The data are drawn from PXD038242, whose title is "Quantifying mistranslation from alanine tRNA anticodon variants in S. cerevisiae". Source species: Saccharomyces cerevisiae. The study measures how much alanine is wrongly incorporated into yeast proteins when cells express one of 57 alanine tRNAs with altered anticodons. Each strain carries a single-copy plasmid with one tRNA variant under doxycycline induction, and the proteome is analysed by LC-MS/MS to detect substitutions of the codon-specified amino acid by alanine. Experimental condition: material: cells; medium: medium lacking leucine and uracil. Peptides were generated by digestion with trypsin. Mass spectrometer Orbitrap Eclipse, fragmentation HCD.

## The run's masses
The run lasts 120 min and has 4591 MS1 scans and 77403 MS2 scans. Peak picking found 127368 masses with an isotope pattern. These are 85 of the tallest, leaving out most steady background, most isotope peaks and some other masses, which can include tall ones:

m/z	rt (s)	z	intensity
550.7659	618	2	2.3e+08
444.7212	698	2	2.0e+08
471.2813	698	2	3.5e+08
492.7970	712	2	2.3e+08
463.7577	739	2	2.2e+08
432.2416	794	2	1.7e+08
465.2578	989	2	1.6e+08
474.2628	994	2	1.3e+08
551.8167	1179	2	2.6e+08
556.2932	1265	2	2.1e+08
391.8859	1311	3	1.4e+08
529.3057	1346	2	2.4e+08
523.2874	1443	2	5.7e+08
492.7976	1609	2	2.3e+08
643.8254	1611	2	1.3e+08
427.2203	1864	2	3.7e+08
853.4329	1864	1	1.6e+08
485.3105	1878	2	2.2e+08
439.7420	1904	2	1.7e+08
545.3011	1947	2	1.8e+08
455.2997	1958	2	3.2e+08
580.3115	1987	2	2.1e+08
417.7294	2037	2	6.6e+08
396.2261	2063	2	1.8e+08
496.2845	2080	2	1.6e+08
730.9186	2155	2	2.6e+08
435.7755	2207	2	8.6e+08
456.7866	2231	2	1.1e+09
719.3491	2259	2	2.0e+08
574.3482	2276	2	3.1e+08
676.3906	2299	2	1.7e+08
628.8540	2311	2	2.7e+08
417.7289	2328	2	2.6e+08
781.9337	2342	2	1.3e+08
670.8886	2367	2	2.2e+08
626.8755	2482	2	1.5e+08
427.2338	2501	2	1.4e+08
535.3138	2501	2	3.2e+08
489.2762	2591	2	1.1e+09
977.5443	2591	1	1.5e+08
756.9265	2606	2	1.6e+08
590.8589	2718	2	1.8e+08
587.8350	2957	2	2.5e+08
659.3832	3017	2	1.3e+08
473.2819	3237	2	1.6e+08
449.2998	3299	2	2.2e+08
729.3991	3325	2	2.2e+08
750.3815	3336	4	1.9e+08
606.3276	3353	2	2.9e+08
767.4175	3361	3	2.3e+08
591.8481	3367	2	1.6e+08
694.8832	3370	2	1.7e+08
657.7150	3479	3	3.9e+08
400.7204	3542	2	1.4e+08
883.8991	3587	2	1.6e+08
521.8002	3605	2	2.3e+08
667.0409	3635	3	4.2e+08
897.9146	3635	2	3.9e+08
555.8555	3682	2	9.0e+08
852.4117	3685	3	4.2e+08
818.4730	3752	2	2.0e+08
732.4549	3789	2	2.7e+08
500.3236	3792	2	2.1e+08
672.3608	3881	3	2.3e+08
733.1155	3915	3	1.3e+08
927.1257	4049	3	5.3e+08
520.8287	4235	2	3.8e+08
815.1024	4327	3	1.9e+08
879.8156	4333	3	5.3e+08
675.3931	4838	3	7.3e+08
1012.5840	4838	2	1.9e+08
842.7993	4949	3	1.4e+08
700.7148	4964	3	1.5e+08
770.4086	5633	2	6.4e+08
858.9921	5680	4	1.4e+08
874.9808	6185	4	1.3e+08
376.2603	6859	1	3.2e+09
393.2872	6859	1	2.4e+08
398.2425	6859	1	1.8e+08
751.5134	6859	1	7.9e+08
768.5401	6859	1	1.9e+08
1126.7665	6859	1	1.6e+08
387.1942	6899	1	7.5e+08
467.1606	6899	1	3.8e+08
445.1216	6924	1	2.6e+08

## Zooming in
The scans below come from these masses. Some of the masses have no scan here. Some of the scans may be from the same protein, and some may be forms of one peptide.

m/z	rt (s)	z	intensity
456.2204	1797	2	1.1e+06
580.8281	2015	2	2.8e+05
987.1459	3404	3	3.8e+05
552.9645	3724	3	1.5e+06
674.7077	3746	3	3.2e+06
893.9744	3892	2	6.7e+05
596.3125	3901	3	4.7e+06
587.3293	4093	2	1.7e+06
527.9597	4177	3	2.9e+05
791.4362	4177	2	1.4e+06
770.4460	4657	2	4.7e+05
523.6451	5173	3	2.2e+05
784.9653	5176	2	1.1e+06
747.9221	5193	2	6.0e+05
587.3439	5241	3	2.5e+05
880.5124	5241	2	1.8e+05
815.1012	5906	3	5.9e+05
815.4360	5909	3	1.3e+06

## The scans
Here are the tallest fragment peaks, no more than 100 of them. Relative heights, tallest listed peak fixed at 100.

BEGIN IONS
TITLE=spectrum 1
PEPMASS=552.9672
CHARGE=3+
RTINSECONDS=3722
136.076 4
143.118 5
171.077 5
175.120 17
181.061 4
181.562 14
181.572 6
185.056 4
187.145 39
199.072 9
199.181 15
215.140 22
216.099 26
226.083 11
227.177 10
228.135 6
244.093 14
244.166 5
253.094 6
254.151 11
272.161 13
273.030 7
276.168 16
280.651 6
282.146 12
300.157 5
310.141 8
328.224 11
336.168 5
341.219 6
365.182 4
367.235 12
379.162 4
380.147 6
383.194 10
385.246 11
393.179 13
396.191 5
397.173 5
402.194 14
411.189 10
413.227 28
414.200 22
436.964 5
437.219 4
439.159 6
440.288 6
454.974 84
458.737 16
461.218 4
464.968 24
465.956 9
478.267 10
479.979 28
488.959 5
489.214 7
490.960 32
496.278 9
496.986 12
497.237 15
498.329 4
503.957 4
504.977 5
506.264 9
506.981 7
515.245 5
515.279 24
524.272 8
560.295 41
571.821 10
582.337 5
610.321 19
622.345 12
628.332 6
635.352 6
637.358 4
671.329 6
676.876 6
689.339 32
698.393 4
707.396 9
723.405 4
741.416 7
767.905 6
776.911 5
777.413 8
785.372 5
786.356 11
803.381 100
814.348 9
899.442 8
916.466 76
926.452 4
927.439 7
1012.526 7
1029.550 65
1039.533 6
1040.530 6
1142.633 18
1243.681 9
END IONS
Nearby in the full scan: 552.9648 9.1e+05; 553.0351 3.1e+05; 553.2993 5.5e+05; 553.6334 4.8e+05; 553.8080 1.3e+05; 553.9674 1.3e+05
Peak labels:
175.120: y_1
276.168: y_2
413.227: y_3
560.295: y_4
280.651: y_4^2+
689.339: y_5
803.381: y_6
402.194: y_6^2+
916.466: y_7
458.737: y_7^2+
1029.550: y_8
515.279: y_8^2+
1142.633: y_9
571.821: y_9^2+
1243.681: y_10
622.345: y_10^2+
707.396: y_11^2+
244.093: b_2
414.200: b_3
515.245: b_4
628.332: b_5
741.416: b_6
671.329: y_5-H2O
336.168: y_5-H2O^2+
785.372: y_6-H2O
786.356: y_6-NH3
899.442: y_7-NH3
1012.526: y_8-NH3
698.393: y_11-H2O^2+
226.083: b_2-H2O
396.191: b_3-H2O
397.173: b_3-NH3
497.237: b_4-H2O
610.321: b_5-H2O
723.405: b_6-H2O
216.099: a_2
187.145: TI-CO internal
199.181: IL-CO internal
215.140: TI internal
227.177: IL internal
228.135: LN internal
244.166: K[Acetyl]T-CO internal
254.151: K[Acetyl]T-H2O internal
272.161: K[Acetyl]T internal
282.146: EK[Acetyl]-H2O internal
300.157: EK[Acetyl] internal
328.224: TIL internal
341.219: LLN internal
367.235: K[Acetyl]TI-H2O internal
385.246: K[Acetyl]TI internal
498.329: K[Acetyl]TIL internal
143.118: Imm-K(ac)
Peptide matches:
  NEK[Acetyl]TILLNEFHTR - 0.90

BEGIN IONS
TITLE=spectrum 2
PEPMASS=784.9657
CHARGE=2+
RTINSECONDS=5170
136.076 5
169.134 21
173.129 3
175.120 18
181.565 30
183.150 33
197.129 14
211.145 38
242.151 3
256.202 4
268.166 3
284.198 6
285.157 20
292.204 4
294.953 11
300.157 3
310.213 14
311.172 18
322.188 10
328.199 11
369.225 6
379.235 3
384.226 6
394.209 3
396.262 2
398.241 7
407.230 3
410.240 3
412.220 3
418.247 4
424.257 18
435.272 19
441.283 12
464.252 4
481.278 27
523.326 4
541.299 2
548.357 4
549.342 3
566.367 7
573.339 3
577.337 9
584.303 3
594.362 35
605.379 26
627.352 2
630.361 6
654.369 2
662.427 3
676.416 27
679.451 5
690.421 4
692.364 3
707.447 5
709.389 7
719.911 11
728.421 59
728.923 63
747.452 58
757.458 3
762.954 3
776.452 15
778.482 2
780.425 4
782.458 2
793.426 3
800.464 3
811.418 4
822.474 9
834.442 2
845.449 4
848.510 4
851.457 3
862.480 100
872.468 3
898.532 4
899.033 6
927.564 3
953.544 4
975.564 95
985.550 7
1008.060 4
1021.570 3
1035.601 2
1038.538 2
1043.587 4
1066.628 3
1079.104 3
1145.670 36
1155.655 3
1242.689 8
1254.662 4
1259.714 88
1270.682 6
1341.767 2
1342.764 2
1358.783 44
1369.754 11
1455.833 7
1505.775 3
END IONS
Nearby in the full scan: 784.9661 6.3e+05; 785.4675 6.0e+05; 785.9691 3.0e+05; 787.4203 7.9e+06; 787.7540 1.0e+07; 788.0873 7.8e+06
Peak labels:
175.120: y_1
322.188: y_2
435.272: y_3
548.357: y_4
605.379: y_5
676.416: y_6
747.452: y_7
862.480: y_8
975.564: y_9
1145.670: y_10
573.339: y_10^2+
1259.714: y_11
630.361: y_11^2+
1358.783: y_12
1455.833: y_13
728.421: y_13^2+
211.145: b_2
310.213: b_3
424.257: b_4
594.362: b_5
707.447: b_6
822.474: b_7
1021.570: b_10
418.247: y_3-NH3
845.449: y_8-NH3
1242.689: y_11-NH3
1341.767: y_12-NH3
719.911: y_13-NH3^2+
292.204: b_3-H2O
407.230: b_4-NH3
577.337: b_5-NH3
690.421: b_6-NH3
183.150: a_2
396.262: a_4
566.367: a_5
679.451: a_6
776.452: parent-NH3^2+
169.134: PV-CO internal
197.129: PV internal
242.151: AGI internal
256.202: K[Acetyl]L-CO internal
284.198: K[Acetyl]L internal
285.157: NK[Acetyl] internal
300.157: LDA internal
311.172: PVN internal
384.226: VNK[Acetyl] internal
398.241: NK[Acetyl]L internal
481.278: PVNK[Acetyl] internal
709.389: PVNK[Acetyl]LD internal
728.923: y_13^2+ M+1
1342.764: y_12-NH3 M+1
Peptide matches:
  LPVNK[Acetyl]LDAAGILFR - 0.99

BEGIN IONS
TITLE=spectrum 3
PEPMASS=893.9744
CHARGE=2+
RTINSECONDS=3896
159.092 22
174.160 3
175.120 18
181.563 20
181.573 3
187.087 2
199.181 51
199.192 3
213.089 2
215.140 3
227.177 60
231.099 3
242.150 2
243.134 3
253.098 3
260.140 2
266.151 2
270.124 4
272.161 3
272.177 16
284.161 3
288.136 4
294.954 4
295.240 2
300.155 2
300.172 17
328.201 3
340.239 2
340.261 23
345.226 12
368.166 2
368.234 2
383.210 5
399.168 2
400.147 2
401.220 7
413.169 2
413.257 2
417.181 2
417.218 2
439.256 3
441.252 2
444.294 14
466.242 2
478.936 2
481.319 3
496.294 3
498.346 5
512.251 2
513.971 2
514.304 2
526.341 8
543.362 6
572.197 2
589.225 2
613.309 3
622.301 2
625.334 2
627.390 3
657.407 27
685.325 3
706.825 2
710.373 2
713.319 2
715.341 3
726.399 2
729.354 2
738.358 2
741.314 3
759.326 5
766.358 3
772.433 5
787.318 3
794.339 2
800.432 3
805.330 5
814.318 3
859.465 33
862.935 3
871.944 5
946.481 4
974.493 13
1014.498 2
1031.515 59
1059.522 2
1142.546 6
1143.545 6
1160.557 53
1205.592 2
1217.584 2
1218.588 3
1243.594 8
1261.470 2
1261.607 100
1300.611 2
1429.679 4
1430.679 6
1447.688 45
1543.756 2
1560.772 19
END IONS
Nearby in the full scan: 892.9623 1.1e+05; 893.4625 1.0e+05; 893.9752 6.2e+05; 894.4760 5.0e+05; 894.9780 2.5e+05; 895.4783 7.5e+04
Peak labels:
175.120: y_1
345.226: y_2
444.294: y_3
543.362: y_4
657.407: y_5
772.433: y_6
859.465: y_7
974.493: y_8
1031.515: y_9
1160.557: y_10
1261.607: y_11
1447.688: y_12
1560.772: y_13
227.177: b_2
340.261: b_3
526.341: b_4
627.390: b_5
328.201: y_2-NH3
1014.498: y_9-NH3
1142.546: y_10-H2O
1243.594: y_11-H2O
622.301: y_11-H2O^2+
1429.679: y_12-H2O
715.341: y_12-H2O^2+
1543.756: y_13-NH3
199.181: a_2
498.346: a_4
213.089: TE-H2O internal
231.099: TE internal
260.140: WT-CO internal
270.124: WT-H2O internal
272.177: LW-CO internal
288.136: WT internal
300.172: LW internal
383.210: LWT-H2O internal
399.168: WTE-H2O internal
401.220: LWT internal
413.257: ILW internal
417.181: WTE internal
514.304: ILWT internal
159.092: Imm-W
1143.545: y_10-H2O M+1
1430.679: y_12-H2O M+1
Peptide matches:
  LILWTEGDSDNVVK[Acetyl]R - 0.99

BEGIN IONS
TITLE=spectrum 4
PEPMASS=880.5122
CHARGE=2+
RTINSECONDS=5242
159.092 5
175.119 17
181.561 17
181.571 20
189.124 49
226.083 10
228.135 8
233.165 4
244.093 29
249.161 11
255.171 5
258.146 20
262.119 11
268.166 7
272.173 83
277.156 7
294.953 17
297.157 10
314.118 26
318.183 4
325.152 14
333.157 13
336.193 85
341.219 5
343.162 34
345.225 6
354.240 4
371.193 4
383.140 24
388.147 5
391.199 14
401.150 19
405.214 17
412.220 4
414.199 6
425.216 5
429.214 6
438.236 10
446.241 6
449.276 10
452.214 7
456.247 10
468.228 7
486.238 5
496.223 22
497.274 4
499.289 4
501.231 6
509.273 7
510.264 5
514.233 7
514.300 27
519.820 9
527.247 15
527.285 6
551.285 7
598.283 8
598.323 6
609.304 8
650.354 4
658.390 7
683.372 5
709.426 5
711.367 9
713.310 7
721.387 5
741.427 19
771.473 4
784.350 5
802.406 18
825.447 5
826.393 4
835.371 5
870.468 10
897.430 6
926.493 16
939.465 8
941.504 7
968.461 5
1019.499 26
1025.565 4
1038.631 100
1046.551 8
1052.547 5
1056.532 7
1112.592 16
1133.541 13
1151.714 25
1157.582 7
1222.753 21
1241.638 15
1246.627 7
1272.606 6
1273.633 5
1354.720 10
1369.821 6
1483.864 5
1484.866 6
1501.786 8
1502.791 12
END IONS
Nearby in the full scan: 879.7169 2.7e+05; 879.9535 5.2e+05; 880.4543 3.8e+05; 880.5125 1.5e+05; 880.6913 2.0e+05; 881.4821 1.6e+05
Peak labels:
175.119: y_1
345.225: y_2
658.390: y_5
771.473: y_6
1038.631: y_8
519.820: y_8^2+
1151.714: y_9
1222.753: y_10
1369.821: y_11
1483.864: y_12
277.156: b_2
391.199: b_3
609.304: b_5
249.161: a_2
1484.866: y_12 M+1
Peptide matches:
  YINFALPK[Acetyl]LAIEK[Acetyl]R - 0.90

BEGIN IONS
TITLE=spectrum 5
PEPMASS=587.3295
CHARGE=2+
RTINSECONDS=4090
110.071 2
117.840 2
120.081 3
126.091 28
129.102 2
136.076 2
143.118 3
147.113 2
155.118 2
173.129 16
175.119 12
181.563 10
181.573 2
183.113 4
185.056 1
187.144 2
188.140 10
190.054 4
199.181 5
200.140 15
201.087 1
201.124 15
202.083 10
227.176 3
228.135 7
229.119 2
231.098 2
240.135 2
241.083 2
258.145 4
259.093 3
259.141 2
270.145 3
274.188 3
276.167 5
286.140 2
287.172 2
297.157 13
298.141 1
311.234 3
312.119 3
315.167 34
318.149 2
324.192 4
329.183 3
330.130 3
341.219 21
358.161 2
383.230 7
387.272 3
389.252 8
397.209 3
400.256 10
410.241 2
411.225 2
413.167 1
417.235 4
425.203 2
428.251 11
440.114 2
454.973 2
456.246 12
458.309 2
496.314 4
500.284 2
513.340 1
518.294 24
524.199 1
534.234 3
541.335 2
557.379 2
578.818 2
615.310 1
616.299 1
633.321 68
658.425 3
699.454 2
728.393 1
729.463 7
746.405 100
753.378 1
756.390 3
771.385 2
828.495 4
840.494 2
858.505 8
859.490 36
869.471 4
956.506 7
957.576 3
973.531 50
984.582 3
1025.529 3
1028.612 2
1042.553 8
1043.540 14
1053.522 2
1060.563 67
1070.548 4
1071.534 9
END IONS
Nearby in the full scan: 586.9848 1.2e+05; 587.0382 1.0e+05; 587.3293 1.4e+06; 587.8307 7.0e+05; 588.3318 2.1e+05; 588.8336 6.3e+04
Peak labels:
175.119: y_1
276.167: y_2
389.252: y_3
518.294: y_4
633.321: y_5
746.405: y_6
859.490: y_7
973.531: y_8
1060.563: y_9
201.124: b_2
315.167: b_3
428.251: b_4
541.335: b_5
259.141: y_2-NH3
500.284: y_4-H2O
615.310: y_5-H2O
616.299: y_5-NH3
728.393: y_6-H2O
956.506: y_8-NH3
1042.553: y_9-H2O
1043.540: y_9-NH3
183.113: b_2-H2O
297.157: b_3-H2O
298.141: b_3-NH3
410.241: b_4-H2O
411.225: b_4-NH3
173.129: a_2
287.172: a_3
400.256: a_4
513.340: a_5
578.818: parent-NH3^2+
199.181: LL-CO internal
200.140: NL-CO internal
202.083: SN internal
227.176: LL internal
228.135: NL internal
229.119: LD internal
341.219: NLL internal
358.161: LDE internal
456.246: NLLD internal
Peptide matches:
  ISNLLDELTR - 0.99

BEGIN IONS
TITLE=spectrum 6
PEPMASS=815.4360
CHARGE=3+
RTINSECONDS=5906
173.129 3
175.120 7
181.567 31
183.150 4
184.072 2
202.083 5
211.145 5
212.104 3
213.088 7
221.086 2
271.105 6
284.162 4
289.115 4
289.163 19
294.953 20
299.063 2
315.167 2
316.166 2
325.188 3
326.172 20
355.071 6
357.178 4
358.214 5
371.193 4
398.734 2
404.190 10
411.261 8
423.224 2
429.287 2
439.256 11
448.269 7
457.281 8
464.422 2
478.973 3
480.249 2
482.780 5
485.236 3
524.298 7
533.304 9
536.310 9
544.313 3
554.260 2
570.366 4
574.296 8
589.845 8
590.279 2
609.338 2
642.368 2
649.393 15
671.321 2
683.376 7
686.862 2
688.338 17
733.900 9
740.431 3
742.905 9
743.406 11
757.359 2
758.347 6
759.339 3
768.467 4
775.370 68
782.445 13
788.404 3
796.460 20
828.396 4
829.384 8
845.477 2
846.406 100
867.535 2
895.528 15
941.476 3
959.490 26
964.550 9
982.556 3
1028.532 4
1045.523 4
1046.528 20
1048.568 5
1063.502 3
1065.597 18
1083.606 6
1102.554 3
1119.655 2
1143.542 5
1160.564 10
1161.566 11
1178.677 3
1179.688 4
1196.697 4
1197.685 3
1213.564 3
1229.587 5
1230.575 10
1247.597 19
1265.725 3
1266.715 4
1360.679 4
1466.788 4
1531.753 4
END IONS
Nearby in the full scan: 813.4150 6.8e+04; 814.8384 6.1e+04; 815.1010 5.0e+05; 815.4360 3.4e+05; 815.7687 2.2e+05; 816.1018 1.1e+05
Peak labels:
175.120: y_1
289.163: y_2
404.190: y_3
574.296: y_4
688.338: y_5
775.370: y_6
846.406: y_7
959.490: y_8
480.249: y_8^2+
1046.528: y_9
1160.564: y_10
1247.597: y_11
1360.679: y_12
211.145: b_2
326.172: b_3
439.256: b_4
536.310: b_5
649.393: b_6
796.460: b_7
895.528: b_8
982.556: b_9
1083.606: b_10
1196.697: b_11
671.321: y_5-NH3
757.359: y_6-H2O
758.347: y_6-NH3
828.396: y_7-H2O
829.384: y_7-NH3
941.476: y_8-H2O
1143.542: y_10-NH3
1229.587: y_11-H2O
1230.575: y_11-NH3
1531.753: y_14-NH3
964.550: b_9-H2O
1065.597: b_10-H2O
1178.677: b_11-H2O
1265.725: b_12-H2O
1466.788: b_14-H2O
183.150: a_2
411.261: a_4
768.467: a_7
867.535: a_8
184.072: SN-H2O internal
202.083: SN internal
213.088: PD internal
271.105: SNS-H2O internal
289.115: SNS internal
315.167: LSN internal
358.214: PIF internal
423.224: PDLP internal
457.281: PIFV internal
544.313: PIFVS internal
683.376: PDLPIF internal
1161.566: y_10 M+1
1179.688: b_11-H2O M+1
Peptide matches:
  IPDLPIFVSTLSNSLASNK[Acetyl]DNR as its M+1 isotope - 0.98

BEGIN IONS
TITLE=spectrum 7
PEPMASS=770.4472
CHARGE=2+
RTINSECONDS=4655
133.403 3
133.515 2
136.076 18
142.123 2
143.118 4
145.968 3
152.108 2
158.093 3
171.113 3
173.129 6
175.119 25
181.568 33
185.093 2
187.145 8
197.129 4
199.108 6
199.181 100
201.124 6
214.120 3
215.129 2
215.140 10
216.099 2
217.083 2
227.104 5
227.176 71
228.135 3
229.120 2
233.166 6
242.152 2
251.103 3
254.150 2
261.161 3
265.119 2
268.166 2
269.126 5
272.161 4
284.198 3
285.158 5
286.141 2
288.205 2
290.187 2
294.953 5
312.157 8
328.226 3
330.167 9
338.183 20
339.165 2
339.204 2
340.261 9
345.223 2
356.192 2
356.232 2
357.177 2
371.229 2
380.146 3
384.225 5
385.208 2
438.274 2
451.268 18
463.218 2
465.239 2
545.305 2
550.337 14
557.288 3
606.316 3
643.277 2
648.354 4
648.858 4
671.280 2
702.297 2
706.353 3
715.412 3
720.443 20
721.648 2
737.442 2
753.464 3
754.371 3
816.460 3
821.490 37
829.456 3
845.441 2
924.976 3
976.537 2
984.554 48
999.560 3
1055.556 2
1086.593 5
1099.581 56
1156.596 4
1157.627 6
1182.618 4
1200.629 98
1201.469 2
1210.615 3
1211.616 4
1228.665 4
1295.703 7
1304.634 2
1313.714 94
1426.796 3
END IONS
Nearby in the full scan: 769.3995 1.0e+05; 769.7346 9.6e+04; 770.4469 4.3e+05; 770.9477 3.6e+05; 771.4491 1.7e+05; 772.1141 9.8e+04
Peak labels:
175.119: y_1
338.183: y_2
451.268: y_3
550.337: y_4
720.443: y_5
821.490: y_6
984.554: y_7
1099.581: y_8
1200.629: y_9
1313.714: y_10
1426.796: y_11
227.176: b_2
340.261: b_3
158.093: y_1-NH3
1182.618: y_9-H2O
1295.703: y_10-H2O
648.354: y_10-H2O^2+
199.181: a_2
187.145: LT-CO internal
197.129: LT-H2O internal
215.140: LT internal
217.083: TD internal
254.150: TK[Acetyl]-H2O internal
265.119: YT internal
272.161: TK[Acetyl] internal
312.157: LTD-H2O internal
328.226: ILT internal
330.167: LTD internal
371.229: TK[Acetyl]V internal
380.146: TDY internal
136.076: Imm-Y
143.118: Imm-K(ac)
648.858: y_10-H2O^2+ M+1
Peptide matches:
  LILTDYTK[Acetyl]VLYR - 0.99

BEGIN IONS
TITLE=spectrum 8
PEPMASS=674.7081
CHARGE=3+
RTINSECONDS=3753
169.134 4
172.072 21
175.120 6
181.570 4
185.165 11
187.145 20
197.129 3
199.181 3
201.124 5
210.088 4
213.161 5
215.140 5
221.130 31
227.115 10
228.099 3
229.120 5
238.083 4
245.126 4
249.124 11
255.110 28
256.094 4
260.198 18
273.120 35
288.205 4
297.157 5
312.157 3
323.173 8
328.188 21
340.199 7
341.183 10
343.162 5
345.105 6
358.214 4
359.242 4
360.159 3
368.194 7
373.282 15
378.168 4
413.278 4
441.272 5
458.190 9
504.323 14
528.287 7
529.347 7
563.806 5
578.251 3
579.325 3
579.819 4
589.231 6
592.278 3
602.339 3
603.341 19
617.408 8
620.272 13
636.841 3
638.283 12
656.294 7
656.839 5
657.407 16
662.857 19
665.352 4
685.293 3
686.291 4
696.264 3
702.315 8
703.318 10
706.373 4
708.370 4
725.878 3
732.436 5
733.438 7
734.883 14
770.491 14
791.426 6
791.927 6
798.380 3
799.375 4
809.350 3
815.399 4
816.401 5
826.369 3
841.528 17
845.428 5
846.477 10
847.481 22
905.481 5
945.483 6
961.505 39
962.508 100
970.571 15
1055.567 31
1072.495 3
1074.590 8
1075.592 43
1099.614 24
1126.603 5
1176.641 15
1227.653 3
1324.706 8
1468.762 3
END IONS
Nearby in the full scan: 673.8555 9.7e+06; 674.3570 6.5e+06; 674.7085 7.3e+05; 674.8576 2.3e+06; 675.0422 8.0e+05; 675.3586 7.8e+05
Peak labels:
175.120: y_1
579.325: y_4
708.370: y_5
845.428: y_6
1055.567: y_8
528.287: y_8^2+
1126.603: y_9
563.806: y_9^2+
1227.653: y_10
1324.706: y_11
662.857: y_11^2+
706.373: y_12^2+
1468.762: y_13
734.883: y_13^2+
791.426: y_14^2+
905.481: y_16^2+
213.161: b_2
328.188: b_3
441.272: b_4
725.878: y_13-H2O^2+
185.165: a_2
413.278: a_4
791.927: y_14^2+ M+1
Peptide matches:
  IVDLLGSPTAPLHEK[Acetyl]AYR - 0.99

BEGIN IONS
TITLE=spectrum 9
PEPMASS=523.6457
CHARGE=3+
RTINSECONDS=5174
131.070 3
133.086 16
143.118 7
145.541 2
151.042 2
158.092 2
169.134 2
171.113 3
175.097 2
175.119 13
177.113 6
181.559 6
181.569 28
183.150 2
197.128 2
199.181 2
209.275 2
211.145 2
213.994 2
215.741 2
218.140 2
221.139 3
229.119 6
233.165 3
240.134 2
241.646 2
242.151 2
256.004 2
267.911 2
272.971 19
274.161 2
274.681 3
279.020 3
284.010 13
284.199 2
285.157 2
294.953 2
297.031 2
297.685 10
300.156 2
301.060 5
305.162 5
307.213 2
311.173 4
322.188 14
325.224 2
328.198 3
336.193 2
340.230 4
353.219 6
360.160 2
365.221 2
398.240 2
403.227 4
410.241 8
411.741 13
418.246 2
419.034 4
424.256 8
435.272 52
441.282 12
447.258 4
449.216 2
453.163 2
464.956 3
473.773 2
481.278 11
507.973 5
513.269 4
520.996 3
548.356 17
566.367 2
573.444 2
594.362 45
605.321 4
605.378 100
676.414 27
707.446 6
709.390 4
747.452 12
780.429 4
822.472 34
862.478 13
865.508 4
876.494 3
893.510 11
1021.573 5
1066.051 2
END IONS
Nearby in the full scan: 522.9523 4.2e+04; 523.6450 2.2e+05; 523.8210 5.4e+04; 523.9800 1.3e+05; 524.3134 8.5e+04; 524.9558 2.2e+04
The same neutral mass as scan 2, in a different charge state and at about the same time. Recurring here: scan 2's y_1, y_2, y_3, y_4, y_5, y_6, y_7 and y_8.
Peak labels:
175.119: y_1
322.188: y_2
435.272: y_3
218.140: y_3^2+
548.356: y_4
274.681: y_4^2+
605.378: y_5
676.414: y_6
747.452: y_7
862.478: y_8
211.145: b_2
424.256: b_4
594.362: b_5
297.685: b_5^2+
707.446: b_6
822.472: b_7
411.741: b_7^2+
893.510: b_8
447.258: b_8^2+
1021.573: b_10
158.092: y_1-NH3
305.162: y_2-NH3
418.246: y_3-NH3
403.227: b_7-NH3^2+
473.773: b_9-H2O^2+
183.150: a_2
566.367: a_5
169.134: PV-CO internal
171.113: GI internal
197.128: PV internal
229.119: LD internal
242.151: AGI internal
284.199: K[Acetyl]L internal
285.157: NK[Acetyl] internal
300.156: LDA internal
311.173: PVN internal
398.240: NK[Acetyl]L internal
481.278: PVNK[Acetyl] internal
513.269: NK[Acetyl]LD internal
709.390: PVNK[Acetyl]LD internal
143.118: Imm-K(ac)
Peptide matches:
  LPVNK[Acetyl]LDAAGILFR - 0.98

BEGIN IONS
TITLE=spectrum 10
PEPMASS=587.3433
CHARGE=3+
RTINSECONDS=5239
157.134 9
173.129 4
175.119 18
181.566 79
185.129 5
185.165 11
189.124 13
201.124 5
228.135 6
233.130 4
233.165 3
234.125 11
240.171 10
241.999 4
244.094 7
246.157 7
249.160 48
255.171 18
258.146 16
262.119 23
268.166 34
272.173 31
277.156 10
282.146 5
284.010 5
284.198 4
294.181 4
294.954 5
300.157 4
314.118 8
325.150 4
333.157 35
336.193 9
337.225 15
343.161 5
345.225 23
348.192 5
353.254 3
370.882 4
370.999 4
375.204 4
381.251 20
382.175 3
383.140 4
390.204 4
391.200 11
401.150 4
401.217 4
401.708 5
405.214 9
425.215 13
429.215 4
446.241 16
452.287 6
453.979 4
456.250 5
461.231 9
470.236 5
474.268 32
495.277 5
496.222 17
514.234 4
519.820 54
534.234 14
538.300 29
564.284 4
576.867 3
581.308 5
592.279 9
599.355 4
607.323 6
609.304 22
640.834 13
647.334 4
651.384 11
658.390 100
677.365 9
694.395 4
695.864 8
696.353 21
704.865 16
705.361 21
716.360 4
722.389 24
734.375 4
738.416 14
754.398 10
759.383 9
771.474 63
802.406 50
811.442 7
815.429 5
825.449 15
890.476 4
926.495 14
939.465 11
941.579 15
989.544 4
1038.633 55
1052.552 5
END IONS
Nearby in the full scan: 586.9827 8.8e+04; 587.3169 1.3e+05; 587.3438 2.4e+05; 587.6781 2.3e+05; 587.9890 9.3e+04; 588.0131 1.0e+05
Same neutral mass as scan 4, in a different charge state and at about the same time. Shared peaks include that scan's b_3, b_5, y_1, y_2, y_5, y_6, y_8 and y_8^2+.
Peak labels:
175.119: y_1
345.225: y_2
474.268: y_3
294.181: y_4^2+
658.390: y_5
771.474: y_6
941.579: y_7
1038.633: y_8
519.820: y_8^2+
277.156: b_2
391.200: b_3
609.304: b_5
722.389: b_6
989.544: b_8
495.277: b_8^2+
592.279: b_5-NH3
705.361: b_6-NH3
249.160: a_2
581.308: a_5
694.395: a_6
157.134: AL-CO internal
185.129: AL internal
228.135: IN internal
234.125: NF-CO internal
240.171: PK[Acetyl]-CO internal
262.119: NF internal
268.166: PK[Acetyl] internal
282.146: EK[Acetyl]-H2O internal
284.198: K[Acetyl]L internal
300.157: EK[Acetyl] internal
333.157: NFA internal
375.204: INF internal
381.251: LPK[Acetyl] internal
446.241: INFA internal
452.287: ALPK[Acetyl] internal
Peptide matches:
  YINFALPK[Acetyl]LAIEK[Acetyl]R - 0.90

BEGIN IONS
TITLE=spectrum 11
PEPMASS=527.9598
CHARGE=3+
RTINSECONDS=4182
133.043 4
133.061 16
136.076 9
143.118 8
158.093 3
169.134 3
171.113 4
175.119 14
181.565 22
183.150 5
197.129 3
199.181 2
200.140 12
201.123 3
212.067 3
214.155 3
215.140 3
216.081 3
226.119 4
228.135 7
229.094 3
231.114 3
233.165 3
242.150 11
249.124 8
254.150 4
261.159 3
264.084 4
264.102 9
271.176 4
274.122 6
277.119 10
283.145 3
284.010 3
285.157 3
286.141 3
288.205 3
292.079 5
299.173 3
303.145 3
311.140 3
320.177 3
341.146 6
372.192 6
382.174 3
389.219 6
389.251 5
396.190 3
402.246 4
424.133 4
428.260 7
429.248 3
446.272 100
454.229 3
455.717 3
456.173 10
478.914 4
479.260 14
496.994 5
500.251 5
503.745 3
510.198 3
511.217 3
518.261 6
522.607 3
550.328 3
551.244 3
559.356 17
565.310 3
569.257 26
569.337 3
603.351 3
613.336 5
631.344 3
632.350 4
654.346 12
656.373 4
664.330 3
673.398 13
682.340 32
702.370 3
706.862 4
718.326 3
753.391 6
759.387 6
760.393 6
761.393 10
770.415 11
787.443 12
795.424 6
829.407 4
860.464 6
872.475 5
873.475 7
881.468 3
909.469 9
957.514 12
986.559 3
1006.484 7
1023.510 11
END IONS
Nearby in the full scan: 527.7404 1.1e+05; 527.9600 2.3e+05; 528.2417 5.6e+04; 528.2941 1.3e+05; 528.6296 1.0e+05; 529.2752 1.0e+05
Peak labels:
175.119: y_1
288.205: y_2
389.251: y_3
446.272: y_4
559.356: y_5
673.398: y_6
787.443: y_7
454.229: b_4
569.257: b_5
682.340: b_6
795.424: b_7
909.469: b_8
1023.510: b_9
158.093: y_1-NH3
271.176: y_2-NH3
428.260: y_4-H2O
429.248: y_4-NH3
656.373: y_6-NH3
770.415: y_7-NH3
613.336: y_11-H2O^2+
551.244: b_5-H2O
664.330: b_6-H2O
1006.484: b_9-NH3
183.150: a_2
654.346: a_6
881.468: a_8
143.118: IG-CO internal
171.113: IG internal
197.129: TL-H2O internal
200.140: LN-CO internal
215.140: TL internal
226.119: PQ internal
228.135: LN internal
229.094: NN internal
285.157: NIG internal
341.146: PQD internal
456.173: PQDD internal
Peptide matches:
  LPQDDILNNIGTLR - 0.99

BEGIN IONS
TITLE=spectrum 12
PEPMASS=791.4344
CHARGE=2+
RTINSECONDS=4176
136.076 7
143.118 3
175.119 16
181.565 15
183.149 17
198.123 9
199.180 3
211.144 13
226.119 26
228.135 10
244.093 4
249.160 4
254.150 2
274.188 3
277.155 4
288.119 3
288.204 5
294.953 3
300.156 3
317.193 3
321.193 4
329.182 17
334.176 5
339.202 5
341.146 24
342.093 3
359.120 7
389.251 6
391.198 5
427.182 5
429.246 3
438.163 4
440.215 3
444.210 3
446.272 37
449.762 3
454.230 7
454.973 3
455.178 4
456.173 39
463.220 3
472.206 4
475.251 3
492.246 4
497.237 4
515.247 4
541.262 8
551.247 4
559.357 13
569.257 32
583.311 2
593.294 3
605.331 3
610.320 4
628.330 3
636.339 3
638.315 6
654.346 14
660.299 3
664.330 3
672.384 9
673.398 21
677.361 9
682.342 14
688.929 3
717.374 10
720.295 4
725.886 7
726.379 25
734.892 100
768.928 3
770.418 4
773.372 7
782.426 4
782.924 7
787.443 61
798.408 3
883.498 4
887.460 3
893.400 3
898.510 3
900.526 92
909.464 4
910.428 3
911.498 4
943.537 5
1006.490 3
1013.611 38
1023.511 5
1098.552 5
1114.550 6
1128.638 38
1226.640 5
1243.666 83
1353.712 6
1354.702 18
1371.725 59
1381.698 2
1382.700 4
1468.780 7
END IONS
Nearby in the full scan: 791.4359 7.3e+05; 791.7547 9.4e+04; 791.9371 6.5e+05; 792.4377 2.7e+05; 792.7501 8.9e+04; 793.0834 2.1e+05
The same neutral mass as scan 11, in a different charge state and at about the same time. Shared peaks include scan 11's b_9, y_1, y_2, y_3, y_4, y_5, y_6 and y_7.
Peak labels:
175.119: y_1
288.204: y_2
389.251: y_3
446.272: y_4
559.357: y_5
673.398: y_6
787.443: y_7
900.526: y_8
1013.611: y_9
1128.638: y_10
1243.666: y_11
1371.725: y_12
1468.780: y_13
734.892: y_13^2+
211.144: b_2
339.202: b_3
454.230: b_4
569.257: b_5
682.342: b_6
909.464: b_8
1023.511: b_9
429.246: y_4-NH3
770.418: y_7-NH3
883.498: y_8-NH3
1226.640: y_11-NH3
1353.712: y_12-H2O
1354.702: y_12-NH3
677.361: y_12-H2O^2+
725.886: y_13-H2O^2+
726.379: y_13-NH3^2+
321.193: b_3-H2O
551.247: b_5-H2O
664.330: b_6-H2O
1006.490: b_9-NH3
183.149: a_2
541.262: a_5
654.346: a_6
782.426: parent-H2O^2+
782.924: parent-NH3^2+
198.123: PQ-CO internal
226.119: PQ internal
228.135: LN internal
244.093: QD internal
341.146: PQD internal
359.120: QDD internal
456.173: PQDD internal
472.206: QDDI internal
Peptide matches:
  LPQDDILNNIGTLR - 0.99

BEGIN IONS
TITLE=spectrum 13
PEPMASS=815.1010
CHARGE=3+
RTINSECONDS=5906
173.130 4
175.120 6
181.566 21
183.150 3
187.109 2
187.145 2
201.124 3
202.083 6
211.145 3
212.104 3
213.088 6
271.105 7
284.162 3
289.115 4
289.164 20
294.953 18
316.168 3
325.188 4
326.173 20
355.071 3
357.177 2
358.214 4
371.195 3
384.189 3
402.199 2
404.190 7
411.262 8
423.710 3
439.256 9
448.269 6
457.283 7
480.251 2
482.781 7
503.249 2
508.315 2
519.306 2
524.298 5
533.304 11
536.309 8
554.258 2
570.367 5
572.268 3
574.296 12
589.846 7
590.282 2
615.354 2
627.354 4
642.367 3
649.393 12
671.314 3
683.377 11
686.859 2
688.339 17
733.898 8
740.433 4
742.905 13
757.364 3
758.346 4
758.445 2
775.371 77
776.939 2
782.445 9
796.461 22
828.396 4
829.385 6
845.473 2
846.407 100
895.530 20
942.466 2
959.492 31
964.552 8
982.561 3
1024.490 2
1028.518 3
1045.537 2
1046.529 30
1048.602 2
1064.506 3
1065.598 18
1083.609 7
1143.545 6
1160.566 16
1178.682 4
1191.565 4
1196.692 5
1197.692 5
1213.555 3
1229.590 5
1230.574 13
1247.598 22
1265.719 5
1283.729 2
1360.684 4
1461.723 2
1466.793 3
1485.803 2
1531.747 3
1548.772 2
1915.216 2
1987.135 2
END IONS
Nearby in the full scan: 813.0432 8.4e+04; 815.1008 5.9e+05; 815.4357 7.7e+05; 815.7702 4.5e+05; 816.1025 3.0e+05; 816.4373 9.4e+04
Peak labels:
175.120: y_1
289.164: y_2
404.190: y_3
574.296: y_4
688.339: y_5
775.371: y_6
846.407: y_7
423.710: y_7^2+
959.492: y_8
480.251: y_8^2+
1046.529: y_9
1160.566: y_10
1247.598: y_11
1360.684: y_12
1461.723: y_13
1548.772: y_14
211.145: b_2
326.173: b_3
439.256: b_4
536.309: b_5
649.393: b_6
796.461: b_7
895.530: b_8
982.561: b_9
1083.609: b_10
1196.692: b_11
1283.729: b_12
671.314: y_5-NH3
757.364: y_6-H2O
758.346: y_6-NH3
828.396: y_7-H2O
829.385: y_7-NH3
942.466: y_8-NH3
1028.518: y_9-H2O
1143.545: y_10-NH3
572.268: y_10-NH3^2+
1229.590: y_11-H2O
1230.574: y_11-NH3
1531.747: y_14-NH3
964.552: b_9-H2O
1065.598: b_10-H2O
1178.682: b_11-H2O
1265.719: b_12-H2O
1466.793: b_14-H2O
183.150: a_2
411.262: a_4
508.315: a_5
173.130: LS-CO internal
187.109: VS internal
201.124: LS internal
202.083: SN internal
213.088: PD internal
271.105: SNS-H2O internal
289.115: SNS internal
358.214: PIF internal
402.199: LSNS internal
457.283: PIFV internal
683.377: PDLPIF internal
1197.692: b_11 M+1
Peptide matches:
  IPDLPIFVSTLSNSLASNK[Acetyl]DNR - 0.99

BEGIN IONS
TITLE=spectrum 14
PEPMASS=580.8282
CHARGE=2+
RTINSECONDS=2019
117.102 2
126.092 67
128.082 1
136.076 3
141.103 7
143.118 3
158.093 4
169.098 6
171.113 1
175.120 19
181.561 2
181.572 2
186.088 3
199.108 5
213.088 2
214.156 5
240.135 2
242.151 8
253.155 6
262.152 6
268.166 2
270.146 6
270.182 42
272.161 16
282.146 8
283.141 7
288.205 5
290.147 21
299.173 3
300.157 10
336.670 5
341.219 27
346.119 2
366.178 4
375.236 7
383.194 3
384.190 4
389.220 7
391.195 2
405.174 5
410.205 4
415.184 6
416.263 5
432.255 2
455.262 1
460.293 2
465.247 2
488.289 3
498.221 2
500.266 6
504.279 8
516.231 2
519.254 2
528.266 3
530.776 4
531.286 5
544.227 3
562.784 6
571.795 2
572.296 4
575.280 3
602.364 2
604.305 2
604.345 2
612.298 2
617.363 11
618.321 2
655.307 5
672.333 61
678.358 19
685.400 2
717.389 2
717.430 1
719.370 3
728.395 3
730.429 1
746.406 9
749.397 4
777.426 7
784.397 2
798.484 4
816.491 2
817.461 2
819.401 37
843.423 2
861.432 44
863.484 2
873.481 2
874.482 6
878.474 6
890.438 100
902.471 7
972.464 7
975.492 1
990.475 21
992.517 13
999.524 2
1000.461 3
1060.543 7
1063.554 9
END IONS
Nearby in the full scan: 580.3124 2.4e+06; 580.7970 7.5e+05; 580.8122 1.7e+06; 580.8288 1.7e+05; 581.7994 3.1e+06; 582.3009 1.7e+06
Peak labels:
175.120: y_1
262.152: y_2
432.255: y_3
602.364: y_4
749.397: y_5
488.289: y_7^2+
186.088: b_2
299.173: b_3
685.400: y_5-CH4SO
798.484: y_6-CH4SO
282.146: b_3-NH3
158.093: a_2
126.092: Imm-K(ac)-NH3
143.118: Imm-K(ac)
Peptide matches:
  NALLM[Oxidation]K[Acetyl]K[Acetyl]SR - 0.40
  something else - 0.60

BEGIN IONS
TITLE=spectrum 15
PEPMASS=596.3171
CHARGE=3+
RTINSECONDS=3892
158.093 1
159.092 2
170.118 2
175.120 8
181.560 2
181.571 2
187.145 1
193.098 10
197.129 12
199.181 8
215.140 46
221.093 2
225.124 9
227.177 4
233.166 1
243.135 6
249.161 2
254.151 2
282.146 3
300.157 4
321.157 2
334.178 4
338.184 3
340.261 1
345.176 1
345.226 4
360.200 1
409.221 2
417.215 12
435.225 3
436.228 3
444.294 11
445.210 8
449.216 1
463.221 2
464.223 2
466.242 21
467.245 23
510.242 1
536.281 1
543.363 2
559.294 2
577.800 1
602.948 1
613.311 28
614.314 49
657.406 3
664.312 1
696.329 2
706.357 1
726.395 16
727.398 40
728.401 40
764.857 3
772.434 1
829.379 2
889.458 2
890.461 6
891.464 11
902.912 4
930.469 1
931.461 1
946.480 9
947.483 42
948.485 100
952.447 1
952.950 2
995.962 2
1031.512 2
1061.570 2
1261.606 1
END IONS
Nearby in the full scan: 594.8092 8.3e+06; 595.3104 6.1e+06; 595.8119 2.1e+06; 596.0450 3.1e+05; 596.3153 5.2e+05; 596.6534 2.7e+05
Same neutral mass as scan 3, at another charge and at about the same time. The peaks in common include that scan's y_1, y_2, y_3, y_4, y_5, y_6, y_9 and y_11.
Peak labels:
175.120: y_1
345.226: y_2
444.294: y_3
543.363: y_4
657.406: y_5
772.434: y_6
1031.512: y_9
1261.606: y_11
227.177: b_2
340.261: b_3
158.093: y_1-NH3
199.181: a_2
159.092: Imm-W
Peptide matches:
  LILWTEGDSDNVVK[Acetyl]R - 0.90

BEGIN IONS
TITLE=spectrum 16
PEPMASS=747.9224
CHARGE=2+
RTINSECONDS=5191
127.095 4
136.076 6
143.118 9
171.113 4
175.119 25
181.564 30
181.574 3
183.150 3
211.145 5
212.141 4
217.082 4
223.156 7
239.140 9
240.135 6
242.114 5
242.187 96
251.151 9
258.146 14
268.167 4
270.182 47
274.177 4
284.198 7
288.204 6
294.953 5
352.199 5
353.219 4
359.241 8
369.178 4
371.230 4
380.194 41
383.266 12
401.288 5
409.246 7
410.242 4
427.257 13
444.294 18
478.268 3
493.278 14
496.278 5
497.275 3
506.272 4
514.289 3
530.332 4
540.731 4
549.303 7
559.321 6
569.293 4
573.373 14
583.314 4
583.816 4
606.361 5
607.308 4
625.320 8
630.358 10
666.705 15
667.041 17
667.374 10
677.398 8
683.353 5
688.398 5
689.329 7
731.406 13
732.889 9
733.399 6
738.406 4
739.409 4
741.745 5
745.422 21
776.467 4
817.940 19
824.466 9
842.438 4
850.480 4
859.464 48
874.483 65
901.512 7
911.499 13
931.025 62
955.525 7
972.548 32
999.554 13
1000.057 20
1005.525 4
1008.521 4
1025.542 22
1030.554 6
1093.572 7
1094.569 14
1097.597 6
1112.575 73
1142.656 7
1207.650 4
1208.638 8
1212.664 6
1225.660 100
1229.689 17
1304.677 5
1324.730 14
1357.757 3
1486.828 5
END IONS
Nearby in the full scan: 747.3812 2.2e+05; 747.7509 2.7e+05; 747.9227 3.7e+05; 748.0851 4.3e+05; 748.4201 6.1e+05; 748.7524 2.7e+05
Peak labels:
175.119: y_1
288.204: y_2
401.288: y_3
530.332: y_4
677.398: y_5
824.466: y_6
911.499: y_7
1025.542: y_8
1112.575: y_9
1225.660: y_10
1324.730: y_11
270.182: b_2
383.266: b_3
1008.521: y_8-NH3
1208.638: y_10-NH3
143.118: a_1
242.187: a_2
739.409: parent-NH3^2+
Peptide matches:
  K[Acetyl]VISNSFFELLR - 0.98

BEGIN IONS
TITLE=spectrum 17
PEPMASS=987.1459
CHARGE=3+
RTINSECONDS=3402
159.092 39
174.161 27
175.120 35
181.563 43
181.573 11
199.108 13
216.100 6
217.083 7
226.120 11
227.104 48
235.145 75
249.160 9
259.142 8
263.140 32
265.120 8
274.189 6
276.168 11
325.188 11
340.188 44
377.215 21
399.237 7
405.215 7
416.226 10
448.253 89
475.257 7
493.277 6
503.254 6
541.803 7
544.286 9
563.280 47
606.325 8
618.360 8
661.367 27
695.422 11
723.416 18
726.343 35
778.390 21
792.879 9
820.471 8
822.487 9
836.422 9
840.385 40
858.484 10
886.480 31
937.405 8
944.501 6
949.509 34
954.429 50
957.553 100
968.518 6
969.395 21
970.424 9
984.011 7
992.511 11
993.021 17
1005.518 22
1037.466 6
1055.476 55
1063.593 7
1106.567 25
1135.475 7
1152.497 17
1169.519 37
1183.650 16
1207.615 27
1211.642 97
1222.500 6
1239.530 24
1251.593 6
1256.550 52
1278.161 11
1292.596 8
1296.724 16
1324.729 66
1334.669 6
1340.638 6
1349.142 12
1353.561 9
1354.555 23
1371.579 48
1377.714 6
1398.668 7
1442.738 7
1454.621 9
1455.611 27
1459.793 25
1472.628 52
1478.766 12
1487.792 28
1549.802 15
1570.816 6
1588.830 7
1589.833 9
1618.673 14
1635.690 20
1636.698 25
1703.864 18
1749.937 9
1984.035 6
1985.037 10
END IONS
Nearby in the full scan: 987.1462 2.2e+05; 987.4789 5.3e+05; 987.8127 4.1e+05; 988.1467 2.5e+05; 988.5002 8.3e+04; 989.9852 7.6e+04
Peak labels:
175.120: y_1
276.168: y_2
377.215: y_3
448.253: y_4
563.280: y_5
726.343: y_6
840.385: y_7
954.429: y_8
1055.476: y_9
1169.519: y_10
1256.550: y_11
1371.579: y_12
1472.628: y_13
1635.690: y_14
1037.466: y_18^2+
1292.596: y_22^2+
1349.142: y_23^2+
1398.668: y_24^2+
263.140: b_2
661.367: b_5
886.480: b_7
493.277: b_8^2+
541.803: b_9^2+
1211.642: b_10
606.325: b_10^2+
1324.729: b_11
1487.792: b_12
1588.830: b_13
1703.864: b_14
259.142: y_2-NH3
937.405: y_8-NH3
1152.497: y_10-NH3
1239.530: y_11-NH3
1353.561: y_12-H2O
1354.555: y_12-NH3
1454.621: y_13-H2O
1455.611: y_13-NH3
1618.673: y_14-NH3
1340.638: y_23-NH3^2+
968.518: b_8-NH3
1570.816: b_13-H2O
235.145: a_2
858.484: a_7
1183.650: a_10
1296.724: a_11
1459.793: a_12
199.108: PE-CO internal
216.100: NT internal
217.083: TD internal
226.120: PQ internal
227.104: PE internal
265.120: YT internal
325.188: PQV internal
340.188: PEL internal
399.237: LER internal
503.254: PELY internal
1589.833: b_13 M+1
1636.698: y_14 M+1
Peptide matches:
  YVLERPQVPELYTDSNTNNYDATTR - 0.99

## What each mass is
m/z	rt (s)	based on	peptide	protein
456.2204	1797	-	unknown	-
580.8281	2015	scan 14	NALLM[Oxidation]K[Acetyl]K[Acetyl]SR (only a guess)	URB1, if the peptide is right
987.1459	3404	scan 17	YVLERPQVPELYTDSNTNNYDATTR	URB1
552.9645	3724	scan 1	NEK[Acetyl]TILLNEFHTR	URB1
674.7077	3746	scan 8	IVDLLGSPTAPLHEK[Acetyl]AYR	URB1
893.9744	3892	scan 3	LILWTEGDSDNVVK[Acetyl]R	URB1
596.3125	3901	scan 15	LILWTEGDSDNVVK[Acetyl]R	URB1
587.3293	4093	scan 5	ISNLLDELTR	URB1
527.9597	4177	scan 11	LPQDDILNNIGTLR	URB1
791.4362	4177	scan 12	LPQDDILNNIGTLR	URB1
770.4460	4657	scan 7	LILTDYTK[Acetyl]VLYR	URB1
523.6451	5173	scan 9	LPVNK[Acetyl]LDAAGILFR	URB1
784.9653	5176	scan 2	LPVNK[Acetyl]LDAAGILFR	URB1
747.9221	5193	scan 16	K[Acetyl]VISNSFFELLR	URB1
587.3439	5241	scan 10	YINFALPK[Acetyl]LAIEK[Acetyl]R	URB1
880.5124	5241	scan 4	YINFALPK[Acetyl]LAIEK[Acetyl]R	URB1
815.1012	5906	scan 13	IPDLPIFVSTLSNSLASNK[Acetyl]DNR	URB1
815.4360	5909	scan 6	IPDLPIFVSTLSNSLASNK[Acetyl]DNR as its M+1 isotope	URB1

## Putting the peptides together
- Scans 1, 2, 3, 4, 5, 6, 7, 8, 9, 10, 11, 12, 13, 15, 16 and 17: 11 peptides of Nucleolar pre-ribosomal-associated protein 1 (URB1, P34241). These scans cover residues 109-120, 475-509, 604-613, 786-799, 845-858, 1173-1184, 1376-1400, 1551-1568, 1697-1710 and 1747-1761 of its 1764 residues. Scan 14 may belong here too.